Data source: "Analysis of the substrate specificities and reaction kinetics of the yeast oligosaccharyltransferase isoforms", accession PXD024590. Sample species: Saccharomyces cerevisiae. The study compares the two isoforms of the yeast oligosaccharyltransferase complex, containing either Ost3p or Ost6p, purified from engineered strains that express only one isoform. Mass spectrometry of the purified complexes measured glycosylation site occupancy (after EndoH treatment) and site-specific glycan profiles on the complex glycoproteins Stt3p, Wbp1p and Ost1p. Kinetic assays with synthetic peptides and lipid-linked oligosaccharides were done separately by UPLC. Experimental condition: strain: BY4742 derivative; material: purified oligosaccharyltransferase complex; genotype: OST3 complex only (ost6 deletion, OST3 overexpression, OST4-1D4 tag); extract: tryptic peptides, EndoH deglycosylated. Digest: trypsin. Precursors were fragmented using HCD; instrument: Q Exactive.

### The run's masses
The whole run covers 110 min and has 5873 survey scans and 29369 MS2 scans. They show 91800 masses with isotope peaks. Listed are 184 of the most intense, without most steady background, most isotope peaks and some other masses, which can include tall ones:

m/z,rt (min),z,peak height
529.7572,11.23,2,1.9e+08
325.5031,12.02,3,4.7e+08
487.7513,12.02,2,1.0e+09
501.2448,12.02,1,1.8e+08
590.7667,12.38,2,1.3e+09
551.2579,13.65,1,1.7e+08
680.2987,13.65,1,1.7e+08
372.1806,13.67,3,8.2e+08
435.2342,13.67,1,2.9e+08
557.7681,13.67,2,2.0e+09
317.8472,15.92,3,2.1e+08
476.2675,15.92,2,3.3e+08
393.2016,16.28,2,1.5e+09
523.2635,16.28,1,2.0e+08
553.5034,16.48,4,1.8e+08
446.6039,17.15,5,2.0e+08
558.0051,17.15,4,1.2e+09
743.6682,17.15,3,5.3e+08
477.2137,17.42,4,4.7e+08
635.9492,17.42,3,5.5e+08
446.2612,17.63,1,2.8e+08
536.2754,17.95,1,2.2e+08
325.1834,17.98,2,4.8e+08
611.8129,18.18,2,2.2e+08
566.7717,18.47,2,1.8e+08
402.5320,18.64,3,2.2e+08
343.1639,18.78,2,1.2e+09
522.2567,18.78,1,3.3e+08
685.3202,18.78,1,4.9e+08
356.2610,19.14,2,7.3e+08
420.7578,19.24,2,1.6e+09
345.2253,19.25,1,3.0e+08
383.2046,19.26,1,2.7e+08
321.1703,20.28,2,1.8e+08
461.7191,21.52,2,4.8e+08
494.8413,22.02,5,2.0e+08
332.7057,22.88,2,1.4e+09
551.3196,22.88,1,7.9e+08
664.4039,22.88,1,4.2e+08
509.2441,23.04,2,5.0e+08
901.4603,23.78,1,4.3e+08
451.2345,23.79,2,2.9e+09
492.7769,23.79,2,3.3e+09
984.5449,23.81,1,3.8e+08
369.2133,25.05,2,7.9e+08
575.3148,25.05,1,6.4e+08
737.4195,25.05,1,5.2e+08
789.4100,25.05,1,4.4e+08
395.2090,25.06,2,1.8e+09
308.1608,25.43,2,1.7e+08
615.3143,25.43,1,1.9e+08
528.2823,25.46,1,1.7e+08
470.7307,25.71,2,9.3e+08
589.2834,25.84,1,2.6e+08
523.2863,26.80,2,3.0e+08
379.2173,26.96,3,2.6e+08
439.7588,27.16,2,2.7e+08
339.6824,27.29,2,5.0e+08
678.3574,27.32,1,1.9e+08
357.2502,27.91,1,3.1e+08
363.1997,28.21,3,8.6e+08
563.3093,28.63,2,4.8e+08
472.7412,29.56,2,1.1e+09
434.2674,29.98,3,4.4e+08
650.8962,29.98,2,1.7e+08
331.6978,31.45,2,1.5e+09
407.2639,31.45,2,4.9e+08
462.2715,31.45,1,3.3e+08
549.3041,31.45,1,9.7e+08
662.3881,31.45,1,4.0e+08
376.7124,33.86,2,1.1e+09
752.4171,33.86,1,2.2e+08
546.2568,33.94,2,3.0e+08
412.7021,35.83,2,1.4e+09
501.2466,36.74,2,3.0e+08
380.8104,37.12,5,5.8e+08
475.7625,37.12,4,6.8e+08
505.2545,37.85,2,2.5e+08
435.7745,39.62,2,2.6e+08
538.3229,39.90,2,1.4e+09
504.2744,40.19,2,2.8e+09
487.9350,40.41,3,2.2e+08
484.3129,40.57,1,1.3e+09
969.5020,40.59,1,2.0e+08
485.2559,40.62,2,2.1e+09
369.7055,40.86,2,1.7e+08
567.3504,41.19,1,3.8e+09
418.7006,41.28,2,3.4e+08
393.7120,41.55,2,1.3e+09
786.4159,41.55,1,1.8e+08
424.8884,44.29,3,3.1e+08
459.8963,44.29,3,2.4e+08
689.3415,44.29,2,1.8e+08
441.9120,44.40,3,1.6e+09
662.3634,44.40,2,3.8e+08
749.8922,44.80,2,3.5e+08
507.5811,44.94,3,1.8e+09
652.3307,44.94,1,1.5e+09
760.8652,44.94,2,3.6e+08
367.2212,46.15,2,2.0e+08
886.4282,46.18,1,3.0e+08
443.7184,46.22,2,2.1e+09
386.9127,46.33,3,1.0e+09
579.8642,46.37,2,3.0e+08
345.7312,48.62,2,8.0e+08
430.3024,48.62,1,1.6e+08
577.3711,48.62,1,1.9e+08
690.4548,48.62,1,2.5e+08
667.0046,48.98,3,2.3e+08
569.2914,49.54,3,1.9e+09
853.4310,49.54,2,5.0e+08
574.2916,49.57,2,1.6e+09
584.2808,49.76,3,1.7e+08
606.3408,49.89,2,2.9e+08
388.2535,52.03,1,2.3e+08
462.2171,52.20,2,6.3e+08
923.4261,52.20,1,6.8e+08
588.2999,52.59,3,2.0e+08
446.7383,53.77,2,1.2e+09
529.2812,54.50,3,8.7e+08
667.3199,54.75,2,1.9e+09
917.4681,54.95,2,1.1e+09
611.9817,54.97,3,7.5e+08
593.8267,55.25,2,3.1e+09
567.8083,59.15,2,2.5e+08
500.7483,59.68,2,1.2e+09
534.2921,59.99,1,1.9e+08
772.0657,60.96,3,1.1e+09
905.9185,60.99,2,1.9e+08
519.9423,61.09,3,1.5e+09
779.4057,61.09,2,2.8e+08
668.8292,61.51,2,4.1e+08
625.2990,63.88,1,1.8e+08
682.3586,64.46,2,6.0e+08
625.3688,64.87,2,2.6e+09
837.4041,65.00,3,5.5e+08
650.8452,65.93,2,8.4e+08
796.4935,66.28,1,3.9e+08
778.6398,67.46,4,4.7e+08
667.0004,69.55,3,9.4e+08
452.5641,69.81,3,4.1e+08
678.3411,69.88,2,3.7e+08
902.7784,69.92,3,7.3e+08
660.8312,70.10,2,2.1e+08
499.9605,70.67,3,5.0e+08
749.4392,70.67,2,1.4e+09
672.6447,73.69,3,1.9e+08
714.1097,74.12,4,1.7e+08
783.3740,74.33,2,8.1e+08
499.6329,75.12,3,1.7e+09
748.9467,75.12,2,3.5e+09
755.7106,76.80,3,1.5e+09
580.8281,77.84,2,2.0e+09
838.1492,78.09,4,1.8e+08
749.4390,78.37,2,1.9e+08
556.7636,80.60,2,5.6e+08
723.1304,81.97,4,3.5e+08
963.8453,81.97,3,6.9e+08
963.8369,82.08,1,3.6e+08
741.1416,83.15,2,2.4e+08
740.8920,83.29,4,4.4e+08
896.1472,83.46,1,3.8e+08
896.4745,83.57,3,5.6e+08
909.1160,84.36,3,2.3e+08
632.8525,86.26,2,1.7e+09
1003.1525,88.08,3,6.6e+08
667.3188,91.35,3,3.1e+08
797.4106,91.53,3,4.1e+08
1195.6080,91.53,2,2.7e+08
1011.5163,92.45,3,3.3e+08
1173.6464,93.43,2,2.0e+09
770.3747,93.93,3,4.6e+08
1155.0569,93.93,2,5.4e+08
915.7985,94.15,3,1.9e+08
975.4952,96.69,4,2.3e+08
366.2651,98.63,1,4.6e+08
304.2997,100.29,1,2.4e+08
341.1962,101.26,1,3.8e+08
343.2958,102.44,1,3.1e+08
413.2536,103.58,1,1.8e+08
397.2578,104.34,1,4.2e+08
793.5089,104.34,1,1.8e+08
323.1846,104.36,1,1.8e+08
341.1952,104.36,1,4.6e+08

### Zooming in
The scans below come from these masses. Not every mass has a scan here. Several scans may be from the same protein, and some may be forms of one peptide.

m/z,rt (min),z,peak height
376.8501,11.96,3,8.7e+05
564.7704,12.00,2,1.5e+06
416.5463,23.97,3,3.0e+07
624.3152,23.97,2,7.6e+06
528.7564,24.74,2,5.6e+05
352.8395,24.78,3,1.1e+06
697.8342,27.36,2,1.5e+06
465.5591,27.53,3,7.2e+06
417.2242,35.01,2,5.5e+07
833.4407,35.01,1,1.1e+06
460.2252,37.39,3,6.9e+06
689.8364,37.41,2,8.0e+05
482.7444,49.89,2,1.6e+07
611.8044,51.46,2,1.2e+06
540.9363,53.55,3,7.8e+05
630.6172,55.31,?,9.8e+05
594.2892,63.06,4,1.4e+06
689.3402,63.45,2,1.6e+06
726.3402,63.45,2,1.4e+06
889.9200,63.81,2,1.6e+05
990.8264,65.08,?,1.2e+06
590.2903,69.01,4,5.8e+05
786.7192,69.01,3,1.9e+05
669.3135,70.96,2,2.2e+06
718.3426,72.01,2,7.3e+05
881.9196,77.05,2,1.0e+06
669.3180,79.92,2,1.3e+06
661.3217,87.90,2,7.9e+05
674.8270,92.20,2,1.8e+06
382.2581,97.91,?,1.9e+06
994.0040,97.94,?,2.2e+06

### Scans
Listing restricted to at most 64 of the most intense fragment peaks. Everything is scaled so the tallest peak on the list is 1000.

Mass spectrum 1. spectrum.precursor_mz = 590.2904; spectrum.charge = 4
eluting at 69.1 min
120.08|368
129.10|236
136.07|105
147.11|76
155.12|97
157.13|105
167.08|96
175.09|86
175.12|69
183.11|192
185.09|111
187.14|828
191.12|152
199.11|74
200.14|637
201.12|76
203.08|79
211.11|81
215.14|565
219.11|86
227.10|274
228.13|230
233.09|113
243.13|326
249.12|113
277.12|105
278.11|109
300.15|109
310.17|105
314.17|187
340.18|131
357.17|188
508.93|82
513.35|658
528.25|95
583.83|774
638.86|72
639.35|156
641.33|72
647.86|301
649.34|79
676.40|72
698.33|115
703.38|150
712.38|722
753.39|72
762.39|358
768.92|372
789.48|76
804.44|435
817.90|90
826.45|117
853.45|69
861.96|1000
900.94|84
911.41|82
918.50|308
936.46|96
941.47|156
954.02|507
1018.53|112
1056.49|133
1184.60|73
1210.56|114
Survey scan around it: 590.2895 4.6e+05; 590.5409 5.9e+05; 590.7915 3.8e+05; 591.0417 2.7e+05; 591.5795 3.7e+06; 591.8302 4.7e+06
First choice: NLEMAFEPEIKDN[Deamidated]GKLSMYK (confidence 98%)
From: Dolichyl-diphosphooligosaccharide--protein glycosyltransferase subunit SWP1 (SWP1, Q02795)
Identified fragments:
m/z 147.11: y1
m/z 310.17: y2
m/z 528.25: y4
m/z 641.33: y5
m/z 826.45: y7
m/z 941.47: y8
m/z 1056.49: y9
m/z 1184.60: y10
m/z 649.34: y11^2
m/z 762.39: y13^2
m/z 228.13: b2
m/z 357.17: b3
m/z 129.10: y1-18
m/z 753.39: y13-18^2
m/z 817.90: y14-18^2
m/z 211.11: b2-17
m/z 200.14: a2
m/z 340.18: int(PEI)
m/z 698.33: int(PEIKDN[Deamidated])
m/z 120.08: Imm-F
m/z 136.07: Imm-Y

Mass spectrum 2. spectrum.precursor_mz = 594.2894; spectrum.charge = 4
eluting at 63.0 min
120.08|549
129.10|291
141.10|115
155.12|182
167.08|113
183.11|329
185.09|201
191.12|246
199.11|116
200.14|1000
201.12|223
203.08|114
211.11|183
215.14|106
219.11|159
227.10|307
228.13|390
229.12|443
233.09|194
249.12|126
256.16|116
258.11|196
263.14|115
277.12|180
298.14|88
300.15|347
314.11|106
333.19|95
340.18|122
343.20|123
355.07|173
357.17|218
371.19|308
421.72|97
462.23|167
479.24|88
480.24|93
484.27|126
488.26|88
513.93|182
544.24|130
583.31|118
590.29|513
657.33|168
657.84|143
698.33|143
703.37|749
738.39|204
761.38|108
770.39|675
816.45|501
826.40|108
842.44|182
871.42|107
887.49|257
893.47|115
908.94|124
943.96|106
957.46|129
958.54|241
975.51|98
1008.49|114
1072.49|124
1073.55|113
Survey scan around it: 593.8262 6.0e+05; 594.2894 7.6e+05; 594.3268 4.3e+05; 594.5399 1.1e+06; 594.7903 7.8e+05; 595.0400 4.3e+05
Against scan 1, the neutral mass is about 16.00 Da heavier. Shared peaks include scan 1's b2 and b3. Moved by the same mass: scan 1's y4 to 544.24, y5 to 657.33, y7 to 842.44, y8 to 957.46, y9 to 1072.49.
First choice: NLEMAFEPEIKDN[Deamidated]GKLSM[Oxidation]YK (confidence 90%)
From: Dolichyl-diphosphooligosaccharide--protein glycosyltransferase subunit SWP1 (SWP1, Q02795)
Identified fragments:
m/z 544.24: y4
m/z 657.33: y5
m/z 842.44: y7
m/z 421.72: y7^2
m/z 957.46: y8
m/z 479.24: y8^2
m/z 1072.49: y9
m/z 770.39: y13^2
m/z 513.93: y13^3
m/z 943.96: y16^2
m/z 228.13: b2
m/z 357.17: b3
m/z 129.10: y1-18
m/z 480.24: y4-64
m/z 893.47: y8-64
m/z 1008.49: y9-64
m/z 738.39: y13-64^2
m/z 761.38: y13-18^2
m/z 211.11: b2-17
m/z 200.14: a2
m/z 340.18: int(PEI)
m/z 583.31: int(PEIKD)
m/z 698.33: int(PEIKDN[Deamidated])
m/z 120.08: Imm-F

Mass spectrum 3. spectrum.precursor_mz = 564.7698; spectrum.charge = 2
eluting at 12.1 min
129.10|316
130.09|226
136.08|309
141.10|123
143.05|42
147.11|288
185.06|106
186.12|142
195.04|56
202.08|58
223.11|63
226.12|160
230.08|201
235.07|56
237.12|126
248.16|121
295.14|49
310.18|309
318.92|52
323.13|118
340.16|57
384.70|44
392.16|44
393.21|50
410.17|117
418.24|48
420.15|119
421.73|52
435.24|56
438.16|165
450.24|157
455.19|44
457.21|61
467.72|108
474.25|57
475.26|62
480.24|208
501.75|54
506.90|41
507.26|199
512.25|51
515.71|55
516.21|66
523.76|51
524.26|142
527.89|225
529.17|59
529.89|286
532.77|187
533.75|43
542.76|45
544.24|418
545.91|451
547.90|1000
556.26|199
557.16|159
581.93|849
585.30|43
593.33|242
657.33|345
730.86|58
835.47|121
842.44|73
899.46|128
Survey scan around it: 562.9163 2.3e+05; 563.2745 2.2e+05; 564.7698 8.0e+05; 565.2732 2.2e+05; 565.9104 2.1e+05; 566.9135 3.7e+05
First choice: DNGK[Carbamidomethyl]LSM[Oxidation]YK (confidence 90%)
From: Dolichyl-diphosphooligosaccharide--protein glycosyltransferase subunit SWP1 (SWP1, Q02795)
Identified fragments:
m/z 147.11: y1
m/z 310.18: y2
m/z 457.21: y3
m/z 544.24: y4
m/z 657.33: y5
m/z 842.44: y6
m/z 421.73: y6^2
m/z 899.46: y7
m/z 450.24: y7^2
m/z 507.26: y8^2
m/z 230.08: b2
m/z 585.30: b5
m/z 129.10: y1-18
m/z 130.09: y1-17
m/z 393.21: y3-64
m/z 480.24: y4-64
m/z 593.33: y5-64
m/z 835.47: y7-64
m/z 418.24: y7-64^2
m/z 475.26: y8-64^2
m/z 455.19: b4-17
m/z 202.08: a2
m/z 532.77: precursor-64^2
m/z 556.26: precursor-17^2
m/z 136.08: Imm-Y

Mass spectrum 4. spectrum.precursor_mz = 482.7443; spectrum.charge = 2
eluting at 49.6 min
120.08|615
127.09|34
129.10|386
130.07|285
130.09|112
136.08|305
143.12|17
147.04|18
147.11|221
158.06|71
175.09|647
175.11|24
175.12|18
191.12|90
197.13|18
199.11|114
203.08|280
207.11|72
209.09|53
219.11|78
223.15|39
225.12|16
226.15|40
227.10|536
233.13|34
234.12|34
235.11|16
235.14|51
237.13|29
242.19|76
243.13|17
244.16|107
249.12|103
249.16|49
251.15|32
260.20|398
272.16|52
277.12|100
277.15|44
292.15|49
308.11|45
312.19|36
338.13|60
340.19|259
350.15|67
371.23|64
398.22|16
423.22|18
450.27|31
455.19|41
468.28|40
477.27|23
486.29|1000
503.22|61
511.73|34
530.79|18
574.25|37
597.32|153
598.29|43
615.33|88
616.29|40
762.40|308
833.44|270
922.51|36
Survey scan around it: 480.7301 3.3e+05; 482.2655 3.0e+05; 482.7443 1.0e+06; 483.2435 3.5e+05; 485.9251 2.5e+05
First choice: MAFEPEIK (confidence 99%)
From: Dolichyl-diphosphooligosaccharide--protein glycosyltransferase subunit SWP1 (SWP1, Q02795)
Identified fragments:
m/z 147.11: y1
m/z 260.20: y2
m/z 486.29: y4
m/z 615.33: y5
m/z 762.40: y6
m/z 833.44: y7
m/z 203.08: b2
m/z 350.15: b3
m/z 129.10: y1-18
m/z 130.09: y1-17
m/z 242.19: y2-18
m/z 371.23: y3-18
m/z 468.28: y4-18
m/z 597.32: y5-18
m/z 175.09: a2
m/z 191.12: int(AF-28)
m/z 199.11: int(EP-28)
m/z 209.09: int(EP-18)
m/z 219.11: int(AF)
m/z 225.12: int(EI-18)
m/z 227.10: int(EP)
m/z 243.13: int(EI)
m/z 249.12: int(FE-28)
m/z 277.12: int(FE)
m/z 340.19: int(PEI)
m/z 503.22: int(FEPE)
m/z 120.08: Imm-F

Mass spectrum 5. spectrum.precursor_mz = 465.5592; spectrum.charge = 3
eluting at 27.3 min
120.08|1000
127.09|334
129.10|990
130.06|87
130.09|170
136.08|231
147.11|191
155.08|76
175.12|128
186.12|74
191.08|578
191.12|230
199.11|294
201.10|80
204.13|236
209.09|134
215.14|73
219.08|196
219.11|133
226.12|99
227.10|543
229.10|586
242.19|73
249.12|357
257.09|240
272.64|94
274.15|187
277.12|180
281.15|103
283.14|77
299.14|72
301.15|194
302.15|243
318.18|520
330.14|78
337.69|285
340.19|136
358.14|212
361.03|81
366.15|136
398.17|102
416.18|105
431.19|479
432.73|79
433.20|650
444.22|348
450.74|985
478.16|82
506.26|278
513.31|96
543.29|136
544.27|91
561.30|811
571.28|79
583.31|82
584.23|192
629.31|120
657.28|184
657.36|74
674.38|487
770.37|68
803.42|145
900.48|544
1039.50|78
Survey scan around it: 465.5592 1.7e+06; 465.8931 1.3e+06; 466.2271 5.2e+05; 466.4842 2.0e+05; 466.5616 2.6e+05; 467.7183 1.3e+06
First choice: M[Oxidation]AFEPEIKDNGK (confidence 99%)
From: Dolichyl-diphosphooligosaccharide--protein glycosyltransferase subunit SWP1 (SWP1, Q02795)
Identified fragments:
m/z 147.11: y1
m/z 204.13: y2
m/z 318.18: y3
m/z 433.20: y4
m/z 561.30: y5
m/z 281.15: y5^2
m/z 674.38: y6
m/z 337.69: y6^2
m/z 803.42: y7
m/z 900.48: y8
m/z 450.74: y8^2
m/z 219.08: b2
m/z 366.15: b3
m/z 129.10: y1-18
m/z 130.09: y1-17
m/z 186.12: y2-18
m/z 301.15: y3-17
m/z 416.18: y4-17
m/z 543.29: y5-18
m/z 544.27: y5-17
m/z 272.64: y5-17^2
m/z 657.36: y6-17
m/z 506.26: y9-18^2
m/z 155.08: b2-64
m/z 302.15: b3-64
m/z 431.19: b4-64
m/z 657.28: b6-64
m/z 770.37: b7-64
m/z 191.08: a2
m/z 444.22: precursor-64^3
m/z 191.12: int(AF-28)
m/z 199.11: int(EP-28)
m/z 209.09: int(EP-18)
m/z 219.11: int(AF)
m/z 227.10: int(EP)
m/z 242.19: int(IK)
m/z 249.12: int(FE-28)
m/z 277.12: int(FE)
m/z 340.19: int(PEI)
m/z 583.31: int(PEIKD)
m/z 120.08: Imm-F

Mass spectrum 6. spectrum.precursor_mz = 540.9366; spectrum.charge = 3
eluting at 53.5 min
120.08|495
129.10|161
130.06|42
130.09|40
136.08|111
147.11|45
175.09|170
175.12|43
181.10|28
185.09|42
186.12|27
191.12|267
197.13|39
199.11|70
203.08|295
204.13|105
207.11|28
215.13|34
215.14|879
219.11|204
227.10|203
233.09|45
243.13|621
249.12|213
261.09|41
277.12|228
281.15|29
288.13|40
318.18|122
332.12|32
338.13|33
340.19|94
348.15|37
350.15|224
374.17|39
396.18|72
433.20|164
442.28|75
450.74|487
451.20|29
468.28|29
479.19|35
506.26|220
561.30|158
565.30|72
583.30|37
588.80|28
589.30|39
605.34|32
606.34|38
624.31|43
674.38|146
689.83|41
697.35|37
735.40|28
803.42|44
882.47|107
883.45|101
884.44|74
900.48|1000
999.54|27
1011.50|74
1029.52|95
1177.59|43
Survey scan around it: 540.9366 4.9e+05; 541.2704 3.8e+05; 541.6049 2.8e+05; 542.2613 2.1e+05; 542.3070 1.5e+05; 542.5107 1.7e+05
Compared with scan 5, the neutral mass is about 226.13 Da heavier. Recurring here: scan 5's y3, y4, y5, y5^2, y6, y7, y8 and y8^2.
First choice: LEMAFEPEIKDNGK (confidence 99%)
From: Dolichyl-diphosphooligosaccharide--protein glycosyltransferase subunit SWP1 (SWP1, Q02795)
Identified fragments:
m/z 147.11: y1
m/z 204.13: y2
m/z 318.18: y3
m/z 433.20: y4
m/z 561.30: y5
m/z 281.15: y5^2
m/z 674.38: y6
m/z 803.42: y7
m/z 900.48: y8
m/z 450.74: y8^2
m/z 1029.52: y9
m/z 588.80: y10^2
m/z 624.31: y11^2
m/z 689.83: y12^2
m/z 243.13: b2
m/z 374.17: b3
m/z 129.10: y1-18
m/z 130.09: y1-17
m/z 186.12: y2-18
m/z 882.47: y8-18
m/z 883.45: y8-17
m/z 1011.50: y9-18
m/z 506.26: y9-18^2
m/z 215.14: a2
m/z 175.09: int(MA-28)
m/z 191.12: int(AF-28)
m/z 199.11: int(EP-28)
m/z 203.08: int(MA)
m/z 219.11: int(AF)
m/z 227.10: int(EP)
m/z 233.09: int(EM-28)
m/z 249.12: int(FE-28)
m/z 261.09: int(EM)
m/z 277.12: int(FE)
m/z 332.12: int(EMA)
m/z 340.19: int(PEI)
m/z 348.15: int(AFE)
m/z 350.15: int(MAF)
m/z 468.28: int(PEIK)
m/z 479.19: int(EMAF)
m/z 583.30: int(PEIKD)
m/z 697.35: int(PEIKDN)
m/z 120.08: Imm-F
m/z 589.30: y10^2 isotope

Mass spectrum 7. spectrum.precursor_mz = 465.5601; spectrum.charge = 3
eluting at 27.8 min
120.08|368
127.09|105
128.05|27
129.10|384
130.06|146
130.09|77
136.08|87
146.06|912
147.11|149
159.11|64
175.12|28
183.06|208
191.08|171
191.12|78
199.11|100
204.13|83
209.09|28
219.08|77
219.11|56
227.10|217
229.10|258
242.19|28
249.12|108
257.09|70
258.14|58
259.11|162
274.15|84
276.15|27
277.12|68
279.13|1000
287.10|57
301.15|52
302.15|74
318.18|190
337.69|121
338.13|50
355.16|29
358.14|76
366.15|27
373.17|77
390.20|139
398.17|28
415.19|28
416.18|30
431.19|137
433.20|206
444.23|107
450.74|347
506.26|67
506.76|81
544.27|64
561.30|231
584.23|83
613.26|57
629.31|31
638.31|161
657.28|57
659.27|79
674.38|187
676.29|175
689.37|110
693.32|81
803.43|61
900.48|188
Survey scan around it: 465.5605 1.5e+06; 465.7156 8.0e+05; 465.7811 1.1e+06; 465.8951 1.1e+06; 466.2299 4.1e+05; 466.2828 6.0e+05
The same precursor as scan 5. The peaks in common include scan 5's y3, y4, y5, y6, y6^2, y7, y8 and y8^2.
First choice: M[Oxidation]AFEPEIKDNGK (confidence 99%)
From: Dolichyl-diphosphooligosaccharide--protein glycosyltransferase subunit SWP1 (SWP1, Q02795)
Identified fragments:
m/z 147.11: y1
m/z 204.13: y2
m/z 318.18: y3
m/z 433.20: y4
m/z 561.30: y5
m/z 674.38: y6
m/z 337.69: y6^2
m/z 803.43: y7
m/z 900.48: y8
m/z 450.74: y8^2
m/z 219.08: b2
m/z 366.15: b3
m/z 129.10: y1-18
m/z 130.09: y1-17
m/z 301.15: y3-17
m/z 415.19: y4-18
m/z 416.18: y4-17
m/z 544.27: y5-17
m/z 506.26: y9-18^2
m/z 302.15: b3-64
m/z 431.19: b4-64
m/z 657.28: b6-64
m/z 191.08: a2
m/z 444.23: precursor-64^3
m/z 120.08: Imm-F
m/z 506.76: y9-18^2 isotope

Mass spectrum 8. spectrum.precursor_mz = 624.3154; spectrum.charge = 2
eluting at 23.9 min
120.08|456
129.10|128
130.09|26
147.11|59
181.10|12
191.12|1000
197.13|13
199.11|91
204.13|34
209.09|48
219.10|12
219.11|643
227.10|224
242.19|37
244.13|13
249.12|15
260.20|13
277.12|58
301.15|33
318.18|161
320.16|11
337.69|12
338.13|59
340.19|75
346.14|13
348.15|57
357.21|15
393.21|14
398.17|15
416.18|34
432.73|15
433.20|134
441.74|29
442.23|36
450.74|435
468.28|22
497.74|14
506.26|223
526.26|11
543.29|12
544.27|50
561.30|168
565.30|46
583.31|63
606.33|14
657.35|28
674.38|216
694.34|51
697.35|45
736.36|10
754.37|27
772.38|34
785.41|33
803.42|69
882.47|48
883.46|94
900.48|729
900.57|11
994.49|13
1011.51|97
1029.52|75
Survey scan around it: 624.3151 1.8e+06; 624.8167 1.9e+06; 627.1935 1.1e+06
Against scan 6, this peptide measures about 373.17 Da lighter. Shared peaks include scan 6's y3, y4, y5, y6, y7, y8, y8^2 and y9.
First choice: AFEPEIKDNGK (confidence 99%)
From: Dolichyl-diphosphooligosaccharide--protein glycosyltransferase subunit SWP1 (SWP1, Q02795)
Identified fragments:
m/z 147.11: y1
m/z 204.13: y2
m/z 318.18: y3
m/z 433.20: y4
m/z 561.30: y5
m/z 674.38: y6
m/z 337.69: y6^2
m/z 803.42: y7
m/z 900.48: y8
m/z 450.74: y8^2
m/z 1029.52: y9
m/z 219.11: b2
m/z 348.15: b3
m/z 129.10: y1-18
m/z 130.09: y1-17
m/z 301.15: y3-17
m/z 416.18: y4-17
m/z 543.29: y5-18
m/z 544.27: y5-17
m/z 657.35: y6-17
m/z 785.41: y7-18
m/z 393.21: y7-18^2
m/z 882.47: y8-18
m/z 441.74: y8-18^2
m/z 442.23: y8-17^2
m/z 1011.51: y9-18
m/z 506.26: y9-18^2
m/z 191.12: a2
m/z 320.16: a3
m/z 199.11: int(EP-28)
m/z 209.09: int(EP-18)
m/z 227.10: int(EP)
m/z 242.19: int(IK)
m/z 244.13: int(KD)
m/z 249.12: int(FE-28)
m/z 277.12: int(FE)
m/z 340.19: int(PEI)
m/z 357.21: int(IKD)
m/z 468.28: int(PEIK)
m/z 583.31: int(PEIKD)
m/z 697.35: int(PEIKDN)
m/z 120.08: Imm-F

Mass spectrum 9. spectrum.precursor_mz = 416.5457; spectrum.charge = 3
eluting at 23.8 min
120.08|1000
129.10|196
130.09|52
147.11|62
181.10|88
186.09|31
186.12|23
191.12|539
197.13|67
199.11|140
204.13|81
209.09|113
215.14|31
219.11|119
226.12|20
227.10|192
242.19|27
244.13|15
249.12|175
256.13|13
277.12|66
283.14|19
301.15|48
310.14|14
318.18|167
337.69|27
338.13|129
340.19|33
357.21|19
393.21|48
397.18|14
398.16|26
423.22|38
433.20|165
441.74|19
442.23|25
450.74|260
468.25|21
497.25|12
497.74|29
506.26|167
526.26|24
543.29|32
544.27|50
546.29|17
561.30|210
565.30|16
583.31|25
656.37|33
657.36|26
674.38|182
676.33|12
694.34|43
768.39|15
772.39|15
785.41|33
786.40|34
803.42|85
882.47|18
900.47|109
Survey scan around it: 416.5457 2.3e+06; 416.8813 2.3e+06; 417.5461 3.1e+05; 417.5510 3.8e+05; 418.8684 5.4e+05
Same neutral mass as scan 8, in a different charge state and at about the same time. The peaks in common include that scan's y3, y4, y5, y6, y6^2, y7, y8 and y8^2.
First choice: AFEPEIKDNGK (confidence 99%)
From: Dolichyl-diphosphooligosaccharide--protein glycosyltransferase subunit SWP1 (SWP1, Q02795)
Identified fragments:
m/z 147.11: y1
m/z 204.13: y2
m/z 318.18: y3
m/z 433.20: y4
m/z 561.30: y5
m/z 674.38: y6
m/z 337.69: y6^2
m/z 803.42: y7
m/z 900.47: y8
m/z 450.74: y8^2
m/z 219.11: b2
m/z 129.10: y1-18
m/z 130.09: y1-17
m/z 186.12: y2-18
m/z 301.15: y3-17
m/z 543.29: y5-18
m/z 544.27: y5-17
m/z 656.37: y6-18
m/z 657.36: y6-17
m/z 785.41: y7-18
m/z 393.21: y7-18^2
m/z 882.47: y8-18
m/z 441.74: y8-18^2
m/z 442.23: y8-17^2
m/z 506.26: y9-18^2
m/z 191.12: a2
m/z 199.11: int(EP-28)
m/z 209.09: int(EP-18)
m/z 227.10: int(EP)
m/z 242.19: int(IK)
m/z 244.13: int(KD)
m/z 249.12: int(FE-28)
m/z 277.12: int(FE)
m/z 340.19: int(PEI)
m/z 357.21: int(IKD)
m/z 583.31: int(PEIKD)
m/z 120.08: Imm-F

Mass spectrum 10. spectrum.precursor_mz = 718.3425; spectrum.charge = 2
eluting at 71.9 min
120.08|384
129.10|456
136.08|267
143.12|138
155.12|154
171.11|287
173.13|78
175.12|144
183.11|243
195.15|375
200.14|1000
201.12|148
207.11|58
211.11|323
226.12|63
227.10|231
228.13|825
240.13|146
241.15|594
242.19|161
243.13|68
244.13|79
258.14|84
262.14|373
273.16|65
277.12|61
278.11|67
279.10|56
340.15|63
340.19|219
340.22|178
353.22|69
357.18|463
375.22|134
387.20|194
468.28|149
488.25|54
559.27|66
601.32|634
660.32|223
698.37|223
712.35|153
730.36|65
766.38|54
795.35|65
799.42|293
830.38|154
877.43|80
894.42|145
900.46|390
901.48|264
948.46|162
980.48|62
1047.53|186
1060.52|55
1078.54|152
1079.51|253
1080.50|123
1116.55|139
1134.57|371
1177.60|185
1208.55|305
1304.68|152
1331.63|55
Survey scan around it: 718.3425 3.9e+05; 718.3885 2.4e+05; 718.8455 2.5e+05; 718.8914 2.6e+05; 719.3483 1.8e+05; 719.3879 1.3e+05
Compared with scan 1, the neutral mass is about 922.46 Da lighter. Shared peaks include scan 1's b2 and b3. Moved by the same mass: that scan's y10 to 262.14 (y2 here).
First choice: NLEMAFEPEIKD (confidence 99%)
From: Dolichyl-diphosphooligosaccharide--protein glycosyltransferase subunit SWP1 (SWP1, Q02795)
Identified fragments:
m/z 262.14: y2
m/z 375.22: y3
m/z 601.32: y5
m/z 730.36: y6
m/z 877.43: y7
m/z 948.46: y8
m/z 1079.51: y9
m/z 1208.55: y10
m/z 228.13: b2
m/z 357.18: b3
m/z 244.13: y2-18
m/z 712.35: y6-18
m/z 211.11: b2-17
m/z 340.15: b3-17
m/z 200.14: a2
m/z 340.19: int(PEI)
m/z 468.28: int(PEIK)
m/z 120.08: Imm-F

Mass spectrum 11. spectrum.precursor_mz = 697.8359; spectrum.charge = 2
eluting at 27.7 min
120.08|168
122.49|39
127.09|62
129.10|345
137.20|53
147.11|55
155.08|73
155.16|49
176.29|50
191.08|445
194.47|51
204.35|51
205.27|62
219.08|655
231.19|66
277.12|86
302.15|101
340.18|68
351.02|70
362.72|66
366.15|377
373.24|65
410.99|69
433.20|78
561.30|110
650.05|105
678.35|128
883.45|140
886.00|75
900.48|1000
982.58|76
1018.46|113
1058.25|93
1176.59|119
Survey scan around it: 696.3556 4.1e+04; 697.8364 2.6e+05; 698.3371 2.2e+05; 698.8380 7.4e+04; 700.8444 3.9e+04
The same neutral mass as scan 7, at another charge and at about the same time. Shared peaks include that scan's b2, b3, y1, y4, y5 and y8.
First choice: M[Oxidation]AFEPEIKDNGK (confidence 99%)
From: Dolichyl-diphosphooligosaccharide--protein glycosyltransferase subunit SWP1 (SWP1, Q02795)
Identified fragments:
m/z 147.11: y1
m/z 433.20: y4
m/z 561.30: y5
m/z 900.48: y8
m/z 1176.59: y10
m/z 219.08: b2
m/z 366.15: b3
m/z 129.10: y1-18
m/z 883.45: y8-17
m/z 155.08: b2-64
m/z 302.15: b3-64
m/z 191.08: a2
m/z 277.12: int(FE)
m/z 340.18: int(PEI)
m/z 120.08: Imm-F

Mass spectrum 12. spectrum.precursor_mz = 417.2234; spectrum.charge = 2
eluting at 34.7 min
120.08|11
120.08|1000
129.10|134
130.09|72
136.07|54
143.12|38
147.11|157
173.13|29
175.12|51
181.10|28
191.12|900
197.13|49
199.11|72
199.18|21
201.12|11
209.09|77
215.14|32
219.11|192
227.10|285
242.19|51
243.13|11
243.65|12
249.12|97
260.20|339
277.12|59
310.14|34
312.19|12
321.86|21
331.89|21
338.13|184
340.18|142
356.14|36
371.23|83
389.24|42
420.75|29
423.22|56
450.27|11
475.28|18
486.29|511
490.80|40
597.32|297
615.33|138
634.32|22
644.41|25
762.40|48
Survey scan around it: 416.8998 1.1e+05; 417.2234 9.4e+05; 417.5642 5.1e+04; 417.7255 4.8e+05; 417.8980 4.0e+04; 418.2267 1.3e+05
Against scan 4, this peptide measures about 131.04 Da lighter. The peaks in common include scan 4's y1, y2, y4, y5 and y6. Moved by the same mass: scan 4's b3 to 219.11 (b2 here).
First choice: AFEPEIK (confidence 99%)
From: Dolichyl-diphosphooligosaccharide--protein glycosyltransferase subunit SWP1 (SWP1, Q02795)
Identified fragments:
m/z 147.11: y1
m/z 260.20: y2
m/z 389.24: y3
m/z 486.29: y4
m/z 243.65: y4^2
m/z 615.33: y5
m/z 762.40: y6
m/z 219.11: b2
m/z 129.10: y1-18
m/z 130.09: y1-17
m/z 242.19: y2-18
m/z 371.23: y3-18
m/z 597.32: y5-18
m/z 191.12: a2
m/z 199.11: int(EP-28)
m/z 209.09: int(EP-18)
m/z 215.14: int(EI-28)
m/z 227.10: int(EP)
m/z 243.13: int(EI)
m/z 249.12: int(FE-28)
m/z 277.12: int(FE)
m/z 338.13: int(EPE-18)
m/z 340.18: int(PEI)
m/z 356.14: int(EPE)
m/z 120.08: Imm-F

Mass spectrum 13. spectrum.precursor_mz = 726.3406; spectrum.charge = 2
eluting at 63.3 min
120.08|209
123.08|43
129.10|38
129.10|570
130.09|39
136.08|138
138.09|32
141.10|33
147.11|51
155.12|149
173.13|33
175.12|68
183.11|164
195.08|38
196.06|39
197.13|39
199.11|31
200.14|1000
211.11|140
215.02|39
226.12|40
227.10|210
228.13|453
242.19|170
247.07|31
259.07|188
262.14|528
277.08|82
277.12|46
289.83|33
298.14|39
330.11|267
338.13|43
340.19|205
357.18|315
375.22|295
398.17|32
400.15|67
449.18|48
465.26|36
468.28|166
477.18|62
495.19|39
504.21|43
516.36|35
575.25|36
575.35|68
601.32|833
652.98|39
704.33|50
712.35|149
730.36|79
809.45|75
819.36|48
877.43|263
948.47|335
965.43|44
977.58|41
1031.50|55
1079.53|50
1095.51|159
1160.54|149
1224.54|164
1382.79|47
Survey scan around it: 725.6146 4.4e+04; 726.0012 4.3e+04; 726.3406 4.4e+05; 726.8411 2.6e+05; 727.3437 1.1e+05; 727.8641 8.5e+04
Compared with scan 10, the neutral mass is about 16.00 Da heavier. The peaks in common include that scan's b2, b3, y2, y3, y5, y6, y7 and y8. Shifted by that mass: scan 10's y9 to 1095.51, y10 to 1224.54.
First choice: NLEM[Oxidation]AFEPEIKD (confidence 99%)
From: Dolichyl-diphosphooligosaccharide--protein glycosyltransferase subunit SWP1 (SWP1, Q02795)
Identified fragments:
m/z 262.14: y2
m/z 375.22: y3
m/z 601.32: y5
m/z 730.36: y6
m/z 877.43: y7
m/z 948.47: y8
m/z 1095.51: y9
m/z 1224.54: y10
m/z 228.13: b2
m/z 357.18: b3
m/z 504.21: b4
m/z 575.25: b5
m/z 712.35: y6-18
m/z 1031.50: y9-64
m/z 1160.54: y10-64
m/z 211.11: b2-17
m/z 200.14: a2
m/z 199.11: int(EP-28)
m/z 227.10: int(EP)
m/z 242.19: int(IK)
m/z 259.07: int(EM[Oxidation]-18)
m/z 277.08: int(EM[Oxidation])
m/z 277.12: int(FE)
m/z 340.19: int(PEI)
m/z 468.28: int(PEIK)
m/z 495.19: int(EM[Oxidation]AF)
m/z 120.08: Imm-F

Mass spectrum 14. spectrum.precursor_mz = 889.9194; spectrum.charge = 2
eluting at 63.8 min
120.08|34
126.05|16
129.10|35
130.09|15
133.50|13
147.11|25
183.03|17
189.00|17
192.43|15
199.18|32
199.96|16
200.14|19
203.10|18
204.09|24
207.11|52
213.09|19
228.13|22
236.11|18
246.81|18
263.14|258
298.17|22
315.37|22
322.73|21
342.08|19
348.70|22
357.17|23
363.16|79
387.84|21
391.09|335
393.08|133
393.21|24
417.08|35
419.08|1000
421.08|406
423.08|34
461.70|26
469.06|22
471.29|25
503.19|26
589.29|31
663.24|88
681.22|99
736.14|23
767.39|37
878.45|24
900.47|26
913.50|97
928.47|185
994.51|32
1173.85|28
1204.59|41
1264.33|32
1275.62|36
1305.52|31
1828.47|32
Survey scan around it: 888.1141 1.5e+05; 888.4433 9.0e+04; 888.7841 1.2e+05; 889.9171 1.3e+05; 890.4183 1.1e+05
First choice: NLEM[Oxidation]AFEPEIK[Formyl]DNGK (confidence 35%)
From: Dolichyl-diphosphooligosaccharide--protein glycosyltransferase subunit SWP1 (SWP1, Q02795), if the peptide is right
Identified fragments:
m/z 147.11: y1
m/z 589.29: y5
m/z 928.47: y8
m/z 1204.59: y10
m/z 1275.62: y11
m/z 228.13: b2
m/z 357.17: b3
m/z 129.10: y1-18
m/z 130.09: y1-17
m/z 200.14: a2
m/z 120.08: Imm-F

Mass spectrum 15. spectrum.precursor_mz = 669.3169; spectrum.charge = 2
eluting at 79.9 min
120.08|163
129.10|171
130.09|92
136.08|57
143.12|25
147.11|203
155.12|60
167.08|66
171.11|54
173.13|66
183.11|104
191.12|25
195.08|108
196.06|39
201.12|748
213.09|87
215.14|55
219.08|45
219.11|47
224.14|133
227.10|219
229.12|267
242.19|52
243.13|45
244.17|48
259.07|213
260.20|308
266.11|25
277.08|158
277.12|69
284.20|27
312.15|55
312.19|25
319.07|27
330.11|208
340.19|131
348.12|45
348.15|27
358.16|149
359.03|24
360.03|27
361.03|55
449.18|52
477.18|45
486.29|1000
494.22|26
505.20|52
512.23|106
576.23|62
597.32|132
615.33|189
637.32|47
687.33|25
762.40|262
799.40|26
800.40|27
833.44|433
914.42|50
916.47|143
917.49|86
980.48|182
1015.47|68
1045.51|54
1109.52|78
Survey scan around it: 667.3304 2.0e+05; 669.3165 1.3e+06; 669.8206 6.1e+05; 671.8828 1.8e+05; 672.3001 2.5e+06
Against scan 4, this peptide measures about 373.15 Da heavier. The peaks in common include scan 4's y1, y2, y4, y5, y6 and y7. Shifted by that mass: scan 4's b2 to 576.23 (b5 here).
First choice: N[Deamidated]LEM[Oxidation]AFEPEIK (confidence 99%)
From: Dolichyl-diphosphooligosaccharide--protein glycosyltransferase subunit SWP1 (SWP1, Q02795)
Identified fragments:
m/z 147.11: y1
m/z 260.20: y2
m/z 486.29: y4
m/z 615.33: y5
m/z 762.40: y6
m/z 833.44: y7
m/z 980.48: y8
m/z 1109.52: y9
m/z 229.12: b2
m/z 358.16: b3
m/z 505.20: b4
m/z 576.23: b5
m/z 129.10: y1-18
m/z 130.09: y1-17
m/z 242.19: y2-18
m/z 597.32: y5-18
m/z 916.47: y8-64
m/z 1045.51: y9-64
m/z 512.23: b5-64
m/z 201.12: a2
m/z 637.32: precursor-64^2
m/z 191.12: int(AF-28)
m/z 215.14: int(LE-28)
m/z 219.08: int(M[Oxidation]A)
m/z 219.11: int(AF)
m/z 227.10: int(EP)
m/z 243.13: int(LE)
m/z 259.07: int(EM[Oxidation]-18)
m/z 277.08: int(EM[Oxidation])
m/z 277.12: int(FE)
m/z 330.11: int(EM[Oxidation]A-18)
m/z 340.19: int(PEI)
m/z 348.12: int(EM[Oxidation]A)
m/z 348.15: int(AFE)
m/z 120.08: Imm-F

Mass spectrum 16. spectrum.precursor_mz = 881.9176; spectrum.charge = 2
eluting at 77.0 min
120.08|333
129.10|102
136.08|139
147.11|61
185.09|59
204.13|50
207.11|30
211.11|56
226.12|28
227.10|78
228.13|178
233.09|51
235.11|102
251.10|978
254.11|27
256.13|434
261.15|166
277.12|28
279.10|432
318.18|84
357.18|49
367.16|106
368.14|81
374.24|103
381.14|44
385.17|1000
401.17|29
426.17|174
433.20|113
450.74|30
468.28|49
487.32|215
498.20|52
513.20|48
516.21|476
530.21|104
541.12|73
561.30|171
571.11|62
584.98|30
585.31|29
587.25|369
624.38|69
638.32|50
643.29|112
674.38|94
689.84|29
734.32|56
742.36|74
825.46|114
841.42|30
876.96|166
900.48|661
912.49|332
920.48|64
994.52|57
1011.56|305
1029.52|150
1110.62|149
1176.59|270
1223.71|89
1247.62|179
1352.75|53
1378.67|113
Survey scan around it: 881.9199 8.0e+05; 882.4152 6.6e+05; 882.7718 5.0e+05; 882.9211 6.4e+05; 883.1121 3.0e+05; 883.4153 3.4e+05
Relative to scan 6, this peptide measures about 142.03 Da heavier. Recurring here: scan 6's y3, y4, y5, y6, y8, y8^2, y9 and y12^2. Shifted by that mass: scan 6's b2 to 385.17 (b3 here), b3 to 516.21 (b4 here).
First choice: [Formyl]-NLEMAFEPEIKDNGK (confidence 85%)
From: Dolichyl-diphosphooligosaccharide--protein glycosyltransferase subunit SWP1 (SWP1, Q02795)
Identified fragments:
m/z 147.11: y1
m/z 204.13: y2
m/z 318.18: y3
m/z 433.20: y4
m/z 561.30: y5
m/z 674.38: y6
m/z 900.48: y8
m/z 450.74: y8^2
m/z 1029.52: y9
m/z 1176.59: y10
m/z 1247.62: y11
m/z 1378.67: y12
m/z 689.84: y12^2
m/z 256.13: b2
m/z 385.17: b3
m/z 516.21: b4
m/z 587.25: b5
m/z 734.32: b6
m/z 129.10: y1-18
m/z 367.16: b3-18
m/z 368.14: b3-17
m/z 498.20: b4-18
m/z 228.13: a2
m/z 357.18: a3
m/z 227.10: int(EP)
m/z 277.12: int(FE)
m/z 468.28: int(PEIK)
m/z 120.08: Imm-F

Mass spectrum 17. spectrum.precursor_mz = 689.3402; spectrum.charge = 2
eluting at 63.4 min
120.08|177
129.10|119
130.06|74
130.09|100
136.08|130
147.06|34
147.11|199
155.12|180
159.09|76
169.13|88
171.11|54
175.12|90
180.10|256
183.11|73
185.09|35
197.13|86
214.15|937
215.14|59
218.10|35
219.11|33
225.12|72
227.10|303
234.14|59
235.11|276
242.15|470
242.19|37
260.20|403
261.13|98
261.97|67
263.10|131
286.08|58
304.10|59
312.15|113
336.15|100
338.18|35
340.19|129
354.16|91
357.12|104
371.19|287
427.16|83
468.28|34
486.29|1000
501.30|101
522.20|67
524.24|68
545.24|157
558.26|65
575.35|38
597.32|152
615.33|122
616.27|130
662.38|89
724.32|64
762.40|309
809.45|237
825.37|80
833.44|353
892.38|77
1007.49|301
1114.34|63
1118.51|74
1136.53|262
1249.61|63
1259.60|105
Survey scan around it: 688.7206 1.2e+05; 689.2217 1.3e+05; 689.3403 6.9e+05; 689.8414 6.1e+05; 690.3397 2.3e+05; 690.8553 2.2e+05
Against scan 4, this peptide measures about 413.19 Da heavier. The peaks in common include scan 4's y1, y2, y4, y5, y6 and y7. Shifted by that mass: that scan's b2 to 616.27 (b5 here).
First choice: [Carbamidomethyl]-NLEMAFEPEIK (confidence 70%)
From: Dolichyl-diphosphooligosaccharide--protein glycosyltransferase subunit SWP1 (SWP1, Q02795), if the peptide is right
Identified fragments:
m/z 147.11: y1
m/z 260.20: y2
m/z 486.29: y4
m/z 615.33: y5
m/z 762.40: y6
m/z 833.44: y7
m/z 545.24: b4
m/z 616.27: b5
m/z 892.38: b7
m/z 129.10: y1-18
m/z 130.09: y1-17
m/z 242.19: y2-18
m/z 468.28: y4-18
m/z 597.32: y5-18
m/z 340.19: int(PEI)
m/z 120.08: Imm-F

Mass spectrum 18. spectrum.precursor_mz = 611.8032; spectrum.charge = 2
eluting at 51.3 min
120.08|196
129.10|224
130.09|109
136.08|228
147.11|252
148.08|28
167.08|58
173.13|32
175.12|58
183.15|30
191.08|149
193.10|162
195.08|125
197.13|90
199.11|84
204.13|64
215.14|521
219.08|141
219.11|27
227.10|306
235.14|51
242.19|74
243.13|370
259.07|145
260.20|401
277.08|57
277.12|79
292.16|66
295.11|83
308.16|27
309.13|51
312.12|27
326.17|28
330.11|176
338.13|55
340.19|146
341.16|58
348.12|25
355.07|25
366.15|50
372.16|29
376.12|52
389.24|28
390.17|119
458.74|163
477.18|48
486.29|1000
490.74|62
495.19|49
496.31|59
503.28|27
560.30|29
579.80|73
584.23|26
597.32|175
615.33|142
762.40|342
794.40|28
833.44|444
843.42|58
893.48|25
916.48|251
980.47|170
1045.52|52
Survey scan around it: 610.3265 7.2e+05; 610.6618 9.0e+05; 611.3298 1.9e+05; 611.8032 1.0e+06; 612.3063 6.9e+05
Relative to scan 15, this peptide measures about 115.03 Da lighter. The peaks in common include scan 15's y1, y2, y4, y5, y6, y7 and y8. Moved by the same mass: scan 15's b3 to 243.13 (b2 here), b4 to 390.17 (b3 here).
First choice: LEM[Oxidation]AFEPEIK (confidence 99%)
From: Dolichyl-diphosphooligosaccharide--protein glycosyltransferase subunit SWP1 (SWP1, Q02795)
Identified fragments:
m/z 147.11: y1
m/z 260.20: y2
m/z 389.24: y3
m/z 486.29: y4
m/z 615.33: y5
m/z 762.40: y6
m/z 833.44: y7
m/z 980.47: y8
m/z 490.74: y8^2
m/z 243.13: b2
m/z 390.17: b3
m/z 129.10: y1-18
m/z 130.09: y1-17
m/z 242.19: y2-18
m/z 597.32: y5-18
m/z 916.48: y8-64
m/z 458.74: y8-64^2
m/z 1045.52: y9-64
m/z 326.17: b3-64
m/z 372.16: b3-18
m/z 215.14: a2
m/z 579.80: precursor-64^2
m/z 191.08: int(M[Oxidation]A-28)
m/z 199.11: int(EP-28)
m/z 219.08: int(M[Oxidation]A)
m/z 219.11: int(AF)
m/z 227.10: int(EP)
m/z 259.07: int(EM[Oxidation]-18)
m/z 277.08: int(EM[Oxidation])
m/z 277.12: int(FE)
m/z 330.11: int(EM[Oxidation]A-18)
m/z 340.19: int(PEI)
m/z 348.12: int(EM[Oxidation]A)
m/z 366.15: int(M[Oxidation]AF)
m/z 495.19: int(EM[Oxidation]AF)
m/z 120.08: Imm-F

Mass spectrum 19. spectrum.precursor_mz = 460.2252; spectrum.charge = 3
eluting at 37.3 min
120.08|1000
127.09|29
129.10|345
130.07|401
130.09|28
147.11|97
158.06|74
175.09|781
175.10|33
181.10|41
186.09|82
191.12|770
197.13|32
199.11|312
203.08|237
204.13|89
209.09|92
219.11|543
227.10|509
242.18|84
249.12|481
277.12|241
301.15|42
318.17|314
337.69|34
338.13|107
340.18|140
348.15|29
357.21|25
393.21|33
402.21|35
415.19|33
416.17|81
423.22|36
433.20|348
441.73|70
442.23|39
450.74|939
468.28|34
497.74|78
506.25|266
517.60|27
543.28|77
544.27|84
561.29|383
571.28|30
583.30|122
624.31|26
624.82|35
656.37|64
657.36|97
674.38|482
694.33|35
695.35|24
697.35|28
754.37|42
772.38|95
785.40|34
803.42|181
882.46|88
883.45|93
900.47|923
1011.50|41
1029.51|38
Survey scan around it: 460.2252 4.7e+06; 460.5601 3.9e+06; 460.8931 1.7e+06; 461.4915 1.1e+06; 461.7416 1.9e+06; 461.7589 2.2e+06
Compared with scan 5, the neutral mass is about 16.00 Da lighter. The peaks in common include scan 5's y3, y4, y5, y6, y6^2, y7, y8 and y8^2. Shifted by that mass: that scan's b2 to 203.08.
First choice: MAFEPEIKDNGK (confidence 90%)
From: Dolichyl-diphosphooligosaccharide--protein glycosyltransferase subunit SWP1 (SWP1, Q02795)
Identified fragments:
m/z 147.11: y1
m/z 204.13: y2
m/z 318.17: y3
m/z 433.20: y4
m/z 561.29: y5
m/z 674.38: y6
m/z 337.69: y6^2
m/z 803.42: y7
m/z 402.21: y7^2
m/z 900.47: y8
m/z 450.74: y8^2
m/z 1029.51: y9
m/z 624.31: y11^2
m/z 203.08: b2
m/z 129.10: y1-18
m/z 130.09: y1-17
m/z 301.15: y3-17
m/z 415.19: y4-18
m/z 416.17: y4-17
m/z 543.28: y5-18
m/z 544.27: y5-17
m/z 656.37: y6-18
m/z 657.36: y6-17
m/z 785.40: y7-18
m/z 393.21: y7-18^2
m/z 882.46: y8-18
m/z 883.45: y8-17
m/z 441.73: y8-18^2
m/z 442.23: y8-17^2
m/z 1011.50: y9-18
m/z 506.25: y9-18^2
m/z 175.09: a2
m/z 191.12: int(AF-28)
m/z 199.11: int(EP-28)
m/z 209.09: int(EP-18)
m/z 219.11: int(AF)
m/z 227.10: int(EP)
m/z 242.18: int(IK)
m/z 249.12: int(FE-28)
m/z 277.12: int(FE)
m/z 340.18: int(PEI)
m/z 348.15: int(AFE)
m/z 357.21: int(IKD)
m/z 468.28: int(PEIK)
m/z 583.30: int(PEIKD)
m/z 697.35: int(PEIKDN)
m/z 120.08: Imm-F
m/z 624.82: y11^2 isotope

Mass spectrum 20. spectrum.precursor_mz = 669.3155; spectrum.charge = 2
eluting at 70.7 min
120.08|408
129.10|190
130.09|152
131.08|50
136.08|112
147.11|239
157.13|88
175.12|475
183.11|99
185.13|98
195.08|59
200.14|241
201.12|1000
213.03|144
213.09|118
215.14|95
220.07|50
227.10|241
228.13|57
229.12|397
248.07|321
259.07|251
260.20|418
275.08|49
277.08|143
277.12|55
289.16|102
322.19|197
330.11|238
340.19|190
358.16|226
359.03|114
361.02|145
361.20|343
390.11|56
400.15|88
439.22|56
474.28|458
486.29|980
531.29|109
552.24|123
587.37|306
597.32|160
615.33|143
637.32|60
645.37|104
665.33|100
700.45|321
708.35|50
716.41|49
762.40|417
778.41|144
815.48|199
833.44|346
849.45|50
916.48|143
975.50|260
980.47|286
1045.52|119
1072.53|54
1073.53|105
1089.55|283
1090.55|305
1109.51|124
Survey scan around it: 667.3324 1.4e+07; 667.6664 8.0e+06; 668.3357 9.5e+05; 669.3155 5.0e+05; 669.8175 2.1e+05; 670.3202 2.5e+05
Same precursor as scan 15, but 9 min earlier. Recurring here: scan 15's y1, y2, y4, y5, y6, y7, y8 and y9.
First choice: N[Deamidated]LEM[Oxidation]AFEPEIK (confidence 98%)
From: Dolichyl-diphosphooligosaccharide--protein glycosyltransferase subunit SWP1 (SWP1, Q02795)
Identified fragments:
m/z 147.11: y1
m/z 260.20: y2
m/z 486.29: y4
m/z 615.33: y5
m/z 762.40: y6
m/z 833.44: y7
m/z 980.47: y8
m/z 1109.51: y9
m/z 229.12: b2
m/z 358.16: b3
m/z 129.10: y1-18
m/z 130.09: y1-17
m/z 597.32: y5-18
m/z 916.48: y8-64
m/z 1045.52: y9-64
m/z 201.12: a2
m/z 637.32: precursor-64^2
m/z 227.10: int(EP)
m/z 259.07: int(EM[Oxidation]-18)
m/z 277.08: int(EM[Oxidation])
m/z 277.12: int(FE)
m/z 340.19: int(PEI)
m/z 120.08: Imm-F

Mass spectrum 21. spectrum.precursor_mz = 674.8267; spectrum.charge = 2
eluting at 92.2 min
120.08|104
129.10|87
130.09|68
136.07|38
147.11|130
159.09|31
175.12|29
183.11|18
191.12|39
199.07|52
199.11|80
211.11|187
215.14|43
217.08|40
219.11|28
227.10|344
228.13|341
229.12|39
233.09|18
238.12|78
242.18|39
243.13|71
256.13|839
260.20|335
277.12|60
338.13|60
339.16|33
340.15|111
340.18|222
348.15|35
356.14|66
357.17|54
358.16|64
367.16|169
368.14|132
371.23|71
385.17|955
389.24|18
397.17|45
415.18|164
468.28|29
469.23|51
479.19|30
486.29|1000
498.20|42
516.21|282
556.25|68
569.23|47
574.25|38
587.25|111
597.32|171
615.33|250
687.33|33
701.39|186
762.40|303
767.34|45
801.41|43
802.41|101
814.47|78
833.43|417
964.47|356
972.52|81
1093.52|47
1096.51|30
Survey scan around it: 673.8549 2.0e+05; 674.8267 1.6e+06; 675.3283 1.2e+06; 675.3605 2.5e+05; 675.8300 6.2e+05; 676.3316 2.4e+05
Against scan 16, the neutral mass is about 414.18 Da lighter. Shared peaks include scan 16's b2, b3, b4, b5 and y1. Shifted by that mass: scan 16's y6 to 260.20 (y2 here), y8 to 486.29 (y4 here), y9 to 615.33 (y5 here), y10 to 762.40 (y6 here), y11 to 833.43 (y7 here).
First choice: [Formyl]-NLEMAFEPEIK (confidence 85%)
From: Dolichyl-diphosphooligosaccharide--protein glycosyltransferase subunit SWP1 (SWP1, Q02795)
Identified fragments:
m/z 147.11: y1
m/z 260.20: y2
m/z 389.24: y3
m/z 486.29: y4
m/z 615.33: y5
m/z 762.40: y6
m/z 833.43: y7
m/z 964.47: y8
m/z 1093.52: y9
m/z 256.13: b2
m/z 385.17: b3
m/z 516.21: b4
m/z 587.25: b5
m/z 129.10: y1-18
m/z 130.09: y1-17
m/z 242.18: y2-18
m/z 371.23: y3-18
m/z 468.28: y4-18
m/z 597.32: y5-18
m/z 238.12: b2-18
m/z 367.16: b3-18
m/z 368.14: b3-17
m/z 498.20: b4-18
m/z 569.23: b5-18
m/z 228.13: a2
m/z 357.17: a3
m/z 191.12: int(AF-28)
m/z 199.11: int(EP-28)
m/z 215.14: int(LE-28)
m/z 219.11: int(AF)
m/z 227.10: int(EP)
m/z 243.13: int(LE)
m/z 277.12: int(FE)
m/z 338.13: int(EPE-18)
m/z 340.18: int(PEI)
m/z 348.15: int(AFE)
m/z 356.14: int(EPE)
m/z 469.23: int(EPEI)
m/z 479.19: int(EMAF)
m/z 120.08: Imm-F

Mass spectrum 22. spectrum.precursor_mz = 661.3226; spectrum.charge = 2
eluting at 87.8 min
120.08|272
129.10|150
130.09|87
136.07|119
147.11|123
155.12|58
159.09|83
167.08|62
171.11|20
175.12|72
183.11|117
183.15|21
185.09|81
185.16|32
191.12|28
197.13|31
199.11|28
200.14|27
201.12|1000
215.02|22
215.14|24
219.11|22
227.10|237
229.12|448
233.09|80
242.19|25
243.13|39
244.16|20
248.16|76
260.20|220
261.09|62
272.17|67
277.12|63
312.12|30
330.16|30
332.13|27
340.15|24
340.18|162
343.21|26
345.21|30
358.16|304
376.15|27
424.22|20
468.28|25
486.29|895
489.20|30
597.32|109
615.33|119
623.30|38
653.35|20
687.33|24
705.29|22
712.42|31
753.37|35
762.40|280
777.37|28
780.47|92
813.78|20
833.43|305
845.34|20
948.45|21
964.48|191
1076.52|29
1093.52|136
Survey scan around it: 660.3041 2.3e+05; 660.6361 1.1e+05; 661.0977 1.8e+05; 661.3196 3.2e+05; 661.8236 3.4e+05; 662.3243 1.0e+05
Against scan 20, the neutral mass is about 15.99 Da lighter. The peaks in common include that scan's b2, b3, y1, y2, y4, y5, y6 and y7. Shifted by that mass: that scan's y8 to 964.48, y9 to 1093.52.
First choice: N[Deamidated]LEMAFEPEIK (confidence 99%)
From: Dolichyl-diphosphooligosaccharide--protein glycosyltransferase subunit SWP1 (SWP1, Q02795)
Identified fragments:
m/z 147.11: y1
m/z 260.20: y2
m/z 486.29: y4
m/z 615.33: y5
m/z 762.40: y6
m/z 833.43: y7
m/z 964.48: y8
m/z 1093.52: y9
m/z 229.12: b2
m/z 358.16: b3
m/z 489.20: b4
m/z 129.10: y1-18
m/z 130.09: y1-17
m/z 242.19: y2-18
m/z 468.28: y4-18
m/z 597.32: y5-18
m/z 340.15: b3-18
m/z 201.12: a2
m/z 330.16: a3
m/z 191.12: int(AF-28)
m/z 199.11: int(EP-28)
m/z 215.14: int(LE-28)
m/z 219.11: int(AF)
m/z 227.10: int(EP)
m/z 233.09: int(EM-28)
m/z 243.13: int(LE)
m/z 261.09: int(EM)
m/z 277.12: int(FE)
m/z 332.13: int(EMA)
m/z 340.18: int(PEI)
m/z 120.08: Imm-F

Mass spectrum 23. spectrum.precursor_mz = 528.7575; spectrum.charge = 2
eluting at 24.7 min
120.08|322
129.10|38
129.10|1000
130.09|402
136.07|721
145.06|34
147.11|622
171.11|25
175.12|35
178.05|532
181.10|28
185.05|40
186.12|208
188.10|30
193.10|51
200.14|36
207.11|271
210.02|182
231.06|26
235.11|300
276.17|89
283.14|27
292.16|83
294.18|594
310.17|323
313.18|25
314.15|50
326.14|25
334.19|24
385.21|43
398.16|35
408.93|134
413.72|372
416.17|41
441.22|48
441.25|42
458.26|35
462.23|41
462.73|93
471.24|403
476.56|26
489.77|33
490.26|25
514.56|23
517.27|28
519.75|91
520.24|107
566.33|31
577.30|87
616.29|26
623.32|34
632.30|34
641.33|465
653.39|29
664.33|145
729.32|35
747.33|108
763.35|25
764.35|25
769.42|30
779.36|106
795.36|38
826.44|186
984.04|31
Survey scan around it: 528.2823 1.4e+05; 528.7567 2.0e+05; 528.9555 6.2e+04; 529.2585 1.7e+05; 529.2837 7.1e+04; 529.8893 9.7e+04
Relative to scan 1, this peptide measures about 1301.63 Da lighter. Shared peaks include that scan's y1, y2, y5 and y7.
First choice: DN[Deamidated]GKLSMYK (confidence 99%)
From: Dolichyl-diphosphooligosaccharide--protein glycosyltransferase subunit SWP1 (SWP1, Q02795)
Identified fragments:
m/z 147.11: y1
m/z 310.17: y2
m/z 441.22: y3
m/z 641.33: y5
m/z 769.42: y6
m/z 385.21: y6^2
m/z 826.44: y7
m/z 413.72: y7^2
m/z 471.24: y8^2
m/z 231.06: b2
m/z 416.17: b4
m/z 616.29: b6
m/z 747.33: b7
m/z 129.10: y1-18
m/z 130.09: y1-17
m/z 292.16: y2-18
m/z 623.32: y5-18
m/z 462.23: y8-18^2
m/z 462.73: y8-17^2
m/z 398.16: b4-18
m/z 729.32: b7-18
m/z 519.75: precursor-18^2
m/z 520.24: precursor-17^2
m/z 186.12: int(GK)
m/z 136.07: Imm-Y

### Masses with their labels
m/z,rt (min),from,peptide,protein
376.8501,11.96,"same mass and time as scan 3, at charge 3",DNGK[Carbamidomethyl]LSM[Oxidation]YK,SWP1
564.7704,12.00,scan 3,DNGK[Carbamidomethyl]LSM[Oxidation]YK,SWP1
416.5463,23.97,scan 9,AFEPEIKDNGK,SWP1
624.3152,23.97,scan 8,AFEPEIKDNGK,SWP1
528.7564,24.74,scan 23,DN[Deamidated]GKLSMYK,SWP1
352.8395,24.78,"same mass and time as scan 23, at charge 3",DN[Deamidated]GKLSMYK,SWP1
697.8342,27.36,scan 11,M[Oxidation]AFEPEIKDNGK,SWP1
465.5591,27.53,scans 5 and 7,M[Oxidation]AFEPEIKDNGK,SWP1
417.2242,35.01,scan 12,AFEPEIK,SWP1
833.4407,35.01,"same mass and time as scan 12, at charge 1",AFEPEIK,SWP1
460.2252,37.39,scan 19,MAFEPEIKDNGK,SWP1
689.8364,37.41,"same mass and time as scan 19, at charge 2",MAFEPEIKDNGK,SWP1
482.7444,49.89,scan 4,MAFEPEIK,SWP1
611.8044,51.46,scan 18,LEM[Oxidation]AFEPEIK,SWP1
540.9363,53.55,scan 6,LEMAFEPEIKDNGK,SWP1
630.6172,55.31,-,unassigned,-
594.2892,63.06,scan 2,NLEMAFEPEIKDN[Deamidated]GKLSM[Oxidation]YK,SWP1
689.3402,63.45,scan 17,[Carbamidomethyl]-NLEMAFEPEIK (uncertain),"SWP1, if the peptide is right"
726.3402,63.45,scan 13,NLEM[Oxidation]AFEPEIKD,SWP1
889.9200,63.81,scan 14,NLEM[Oxidation]AFEPEIK[Formyl]DNGK (only a guess),"SWP1, if the peptide is right"
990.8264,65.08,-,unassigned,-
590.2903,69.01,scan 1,NLEMAFEPEIKDN[Deamidated]GKLSMYK,SWP1
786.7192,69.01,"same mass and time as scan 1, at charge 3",NLEMAFEPEIKDN[Deamidated]GKLSMYK,SWP1
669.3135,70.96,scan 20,N[Deamidated]LEM[Oxidation]AFEPEIK,SWP1
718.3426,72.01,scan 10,NLEMAFEPEIKD,SWP1
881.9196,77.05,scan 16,[Formyl]-NLEMAFEPEIKDNGK,SWP1
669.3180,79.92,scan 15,N[Deamidated]LEM[Oxidation]AFEPEIK,SWP1
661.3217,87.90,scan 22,N[Deamidated]LEMAFEPEIK,SWP1
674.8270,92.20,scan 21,[Formyl]-NLEMAFEPEIK,SWP1
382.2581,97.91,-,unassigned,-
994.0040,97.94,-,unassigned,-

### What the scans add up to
- Scans 1, 2, 3, 4, 5, 6, 7, 8, 9, 10, 11, 12, 13, 15, 16, 18, 19, 20, 21, 22 and 23: 11 peptides of Dolichyl-diphosphooligosaccharide--protein glycosyltransferase subunit SWP1 (SWP1, Q02795). These scans cover residues 91-110 of its 286 residues. Scans 14 and 17 may belong here too.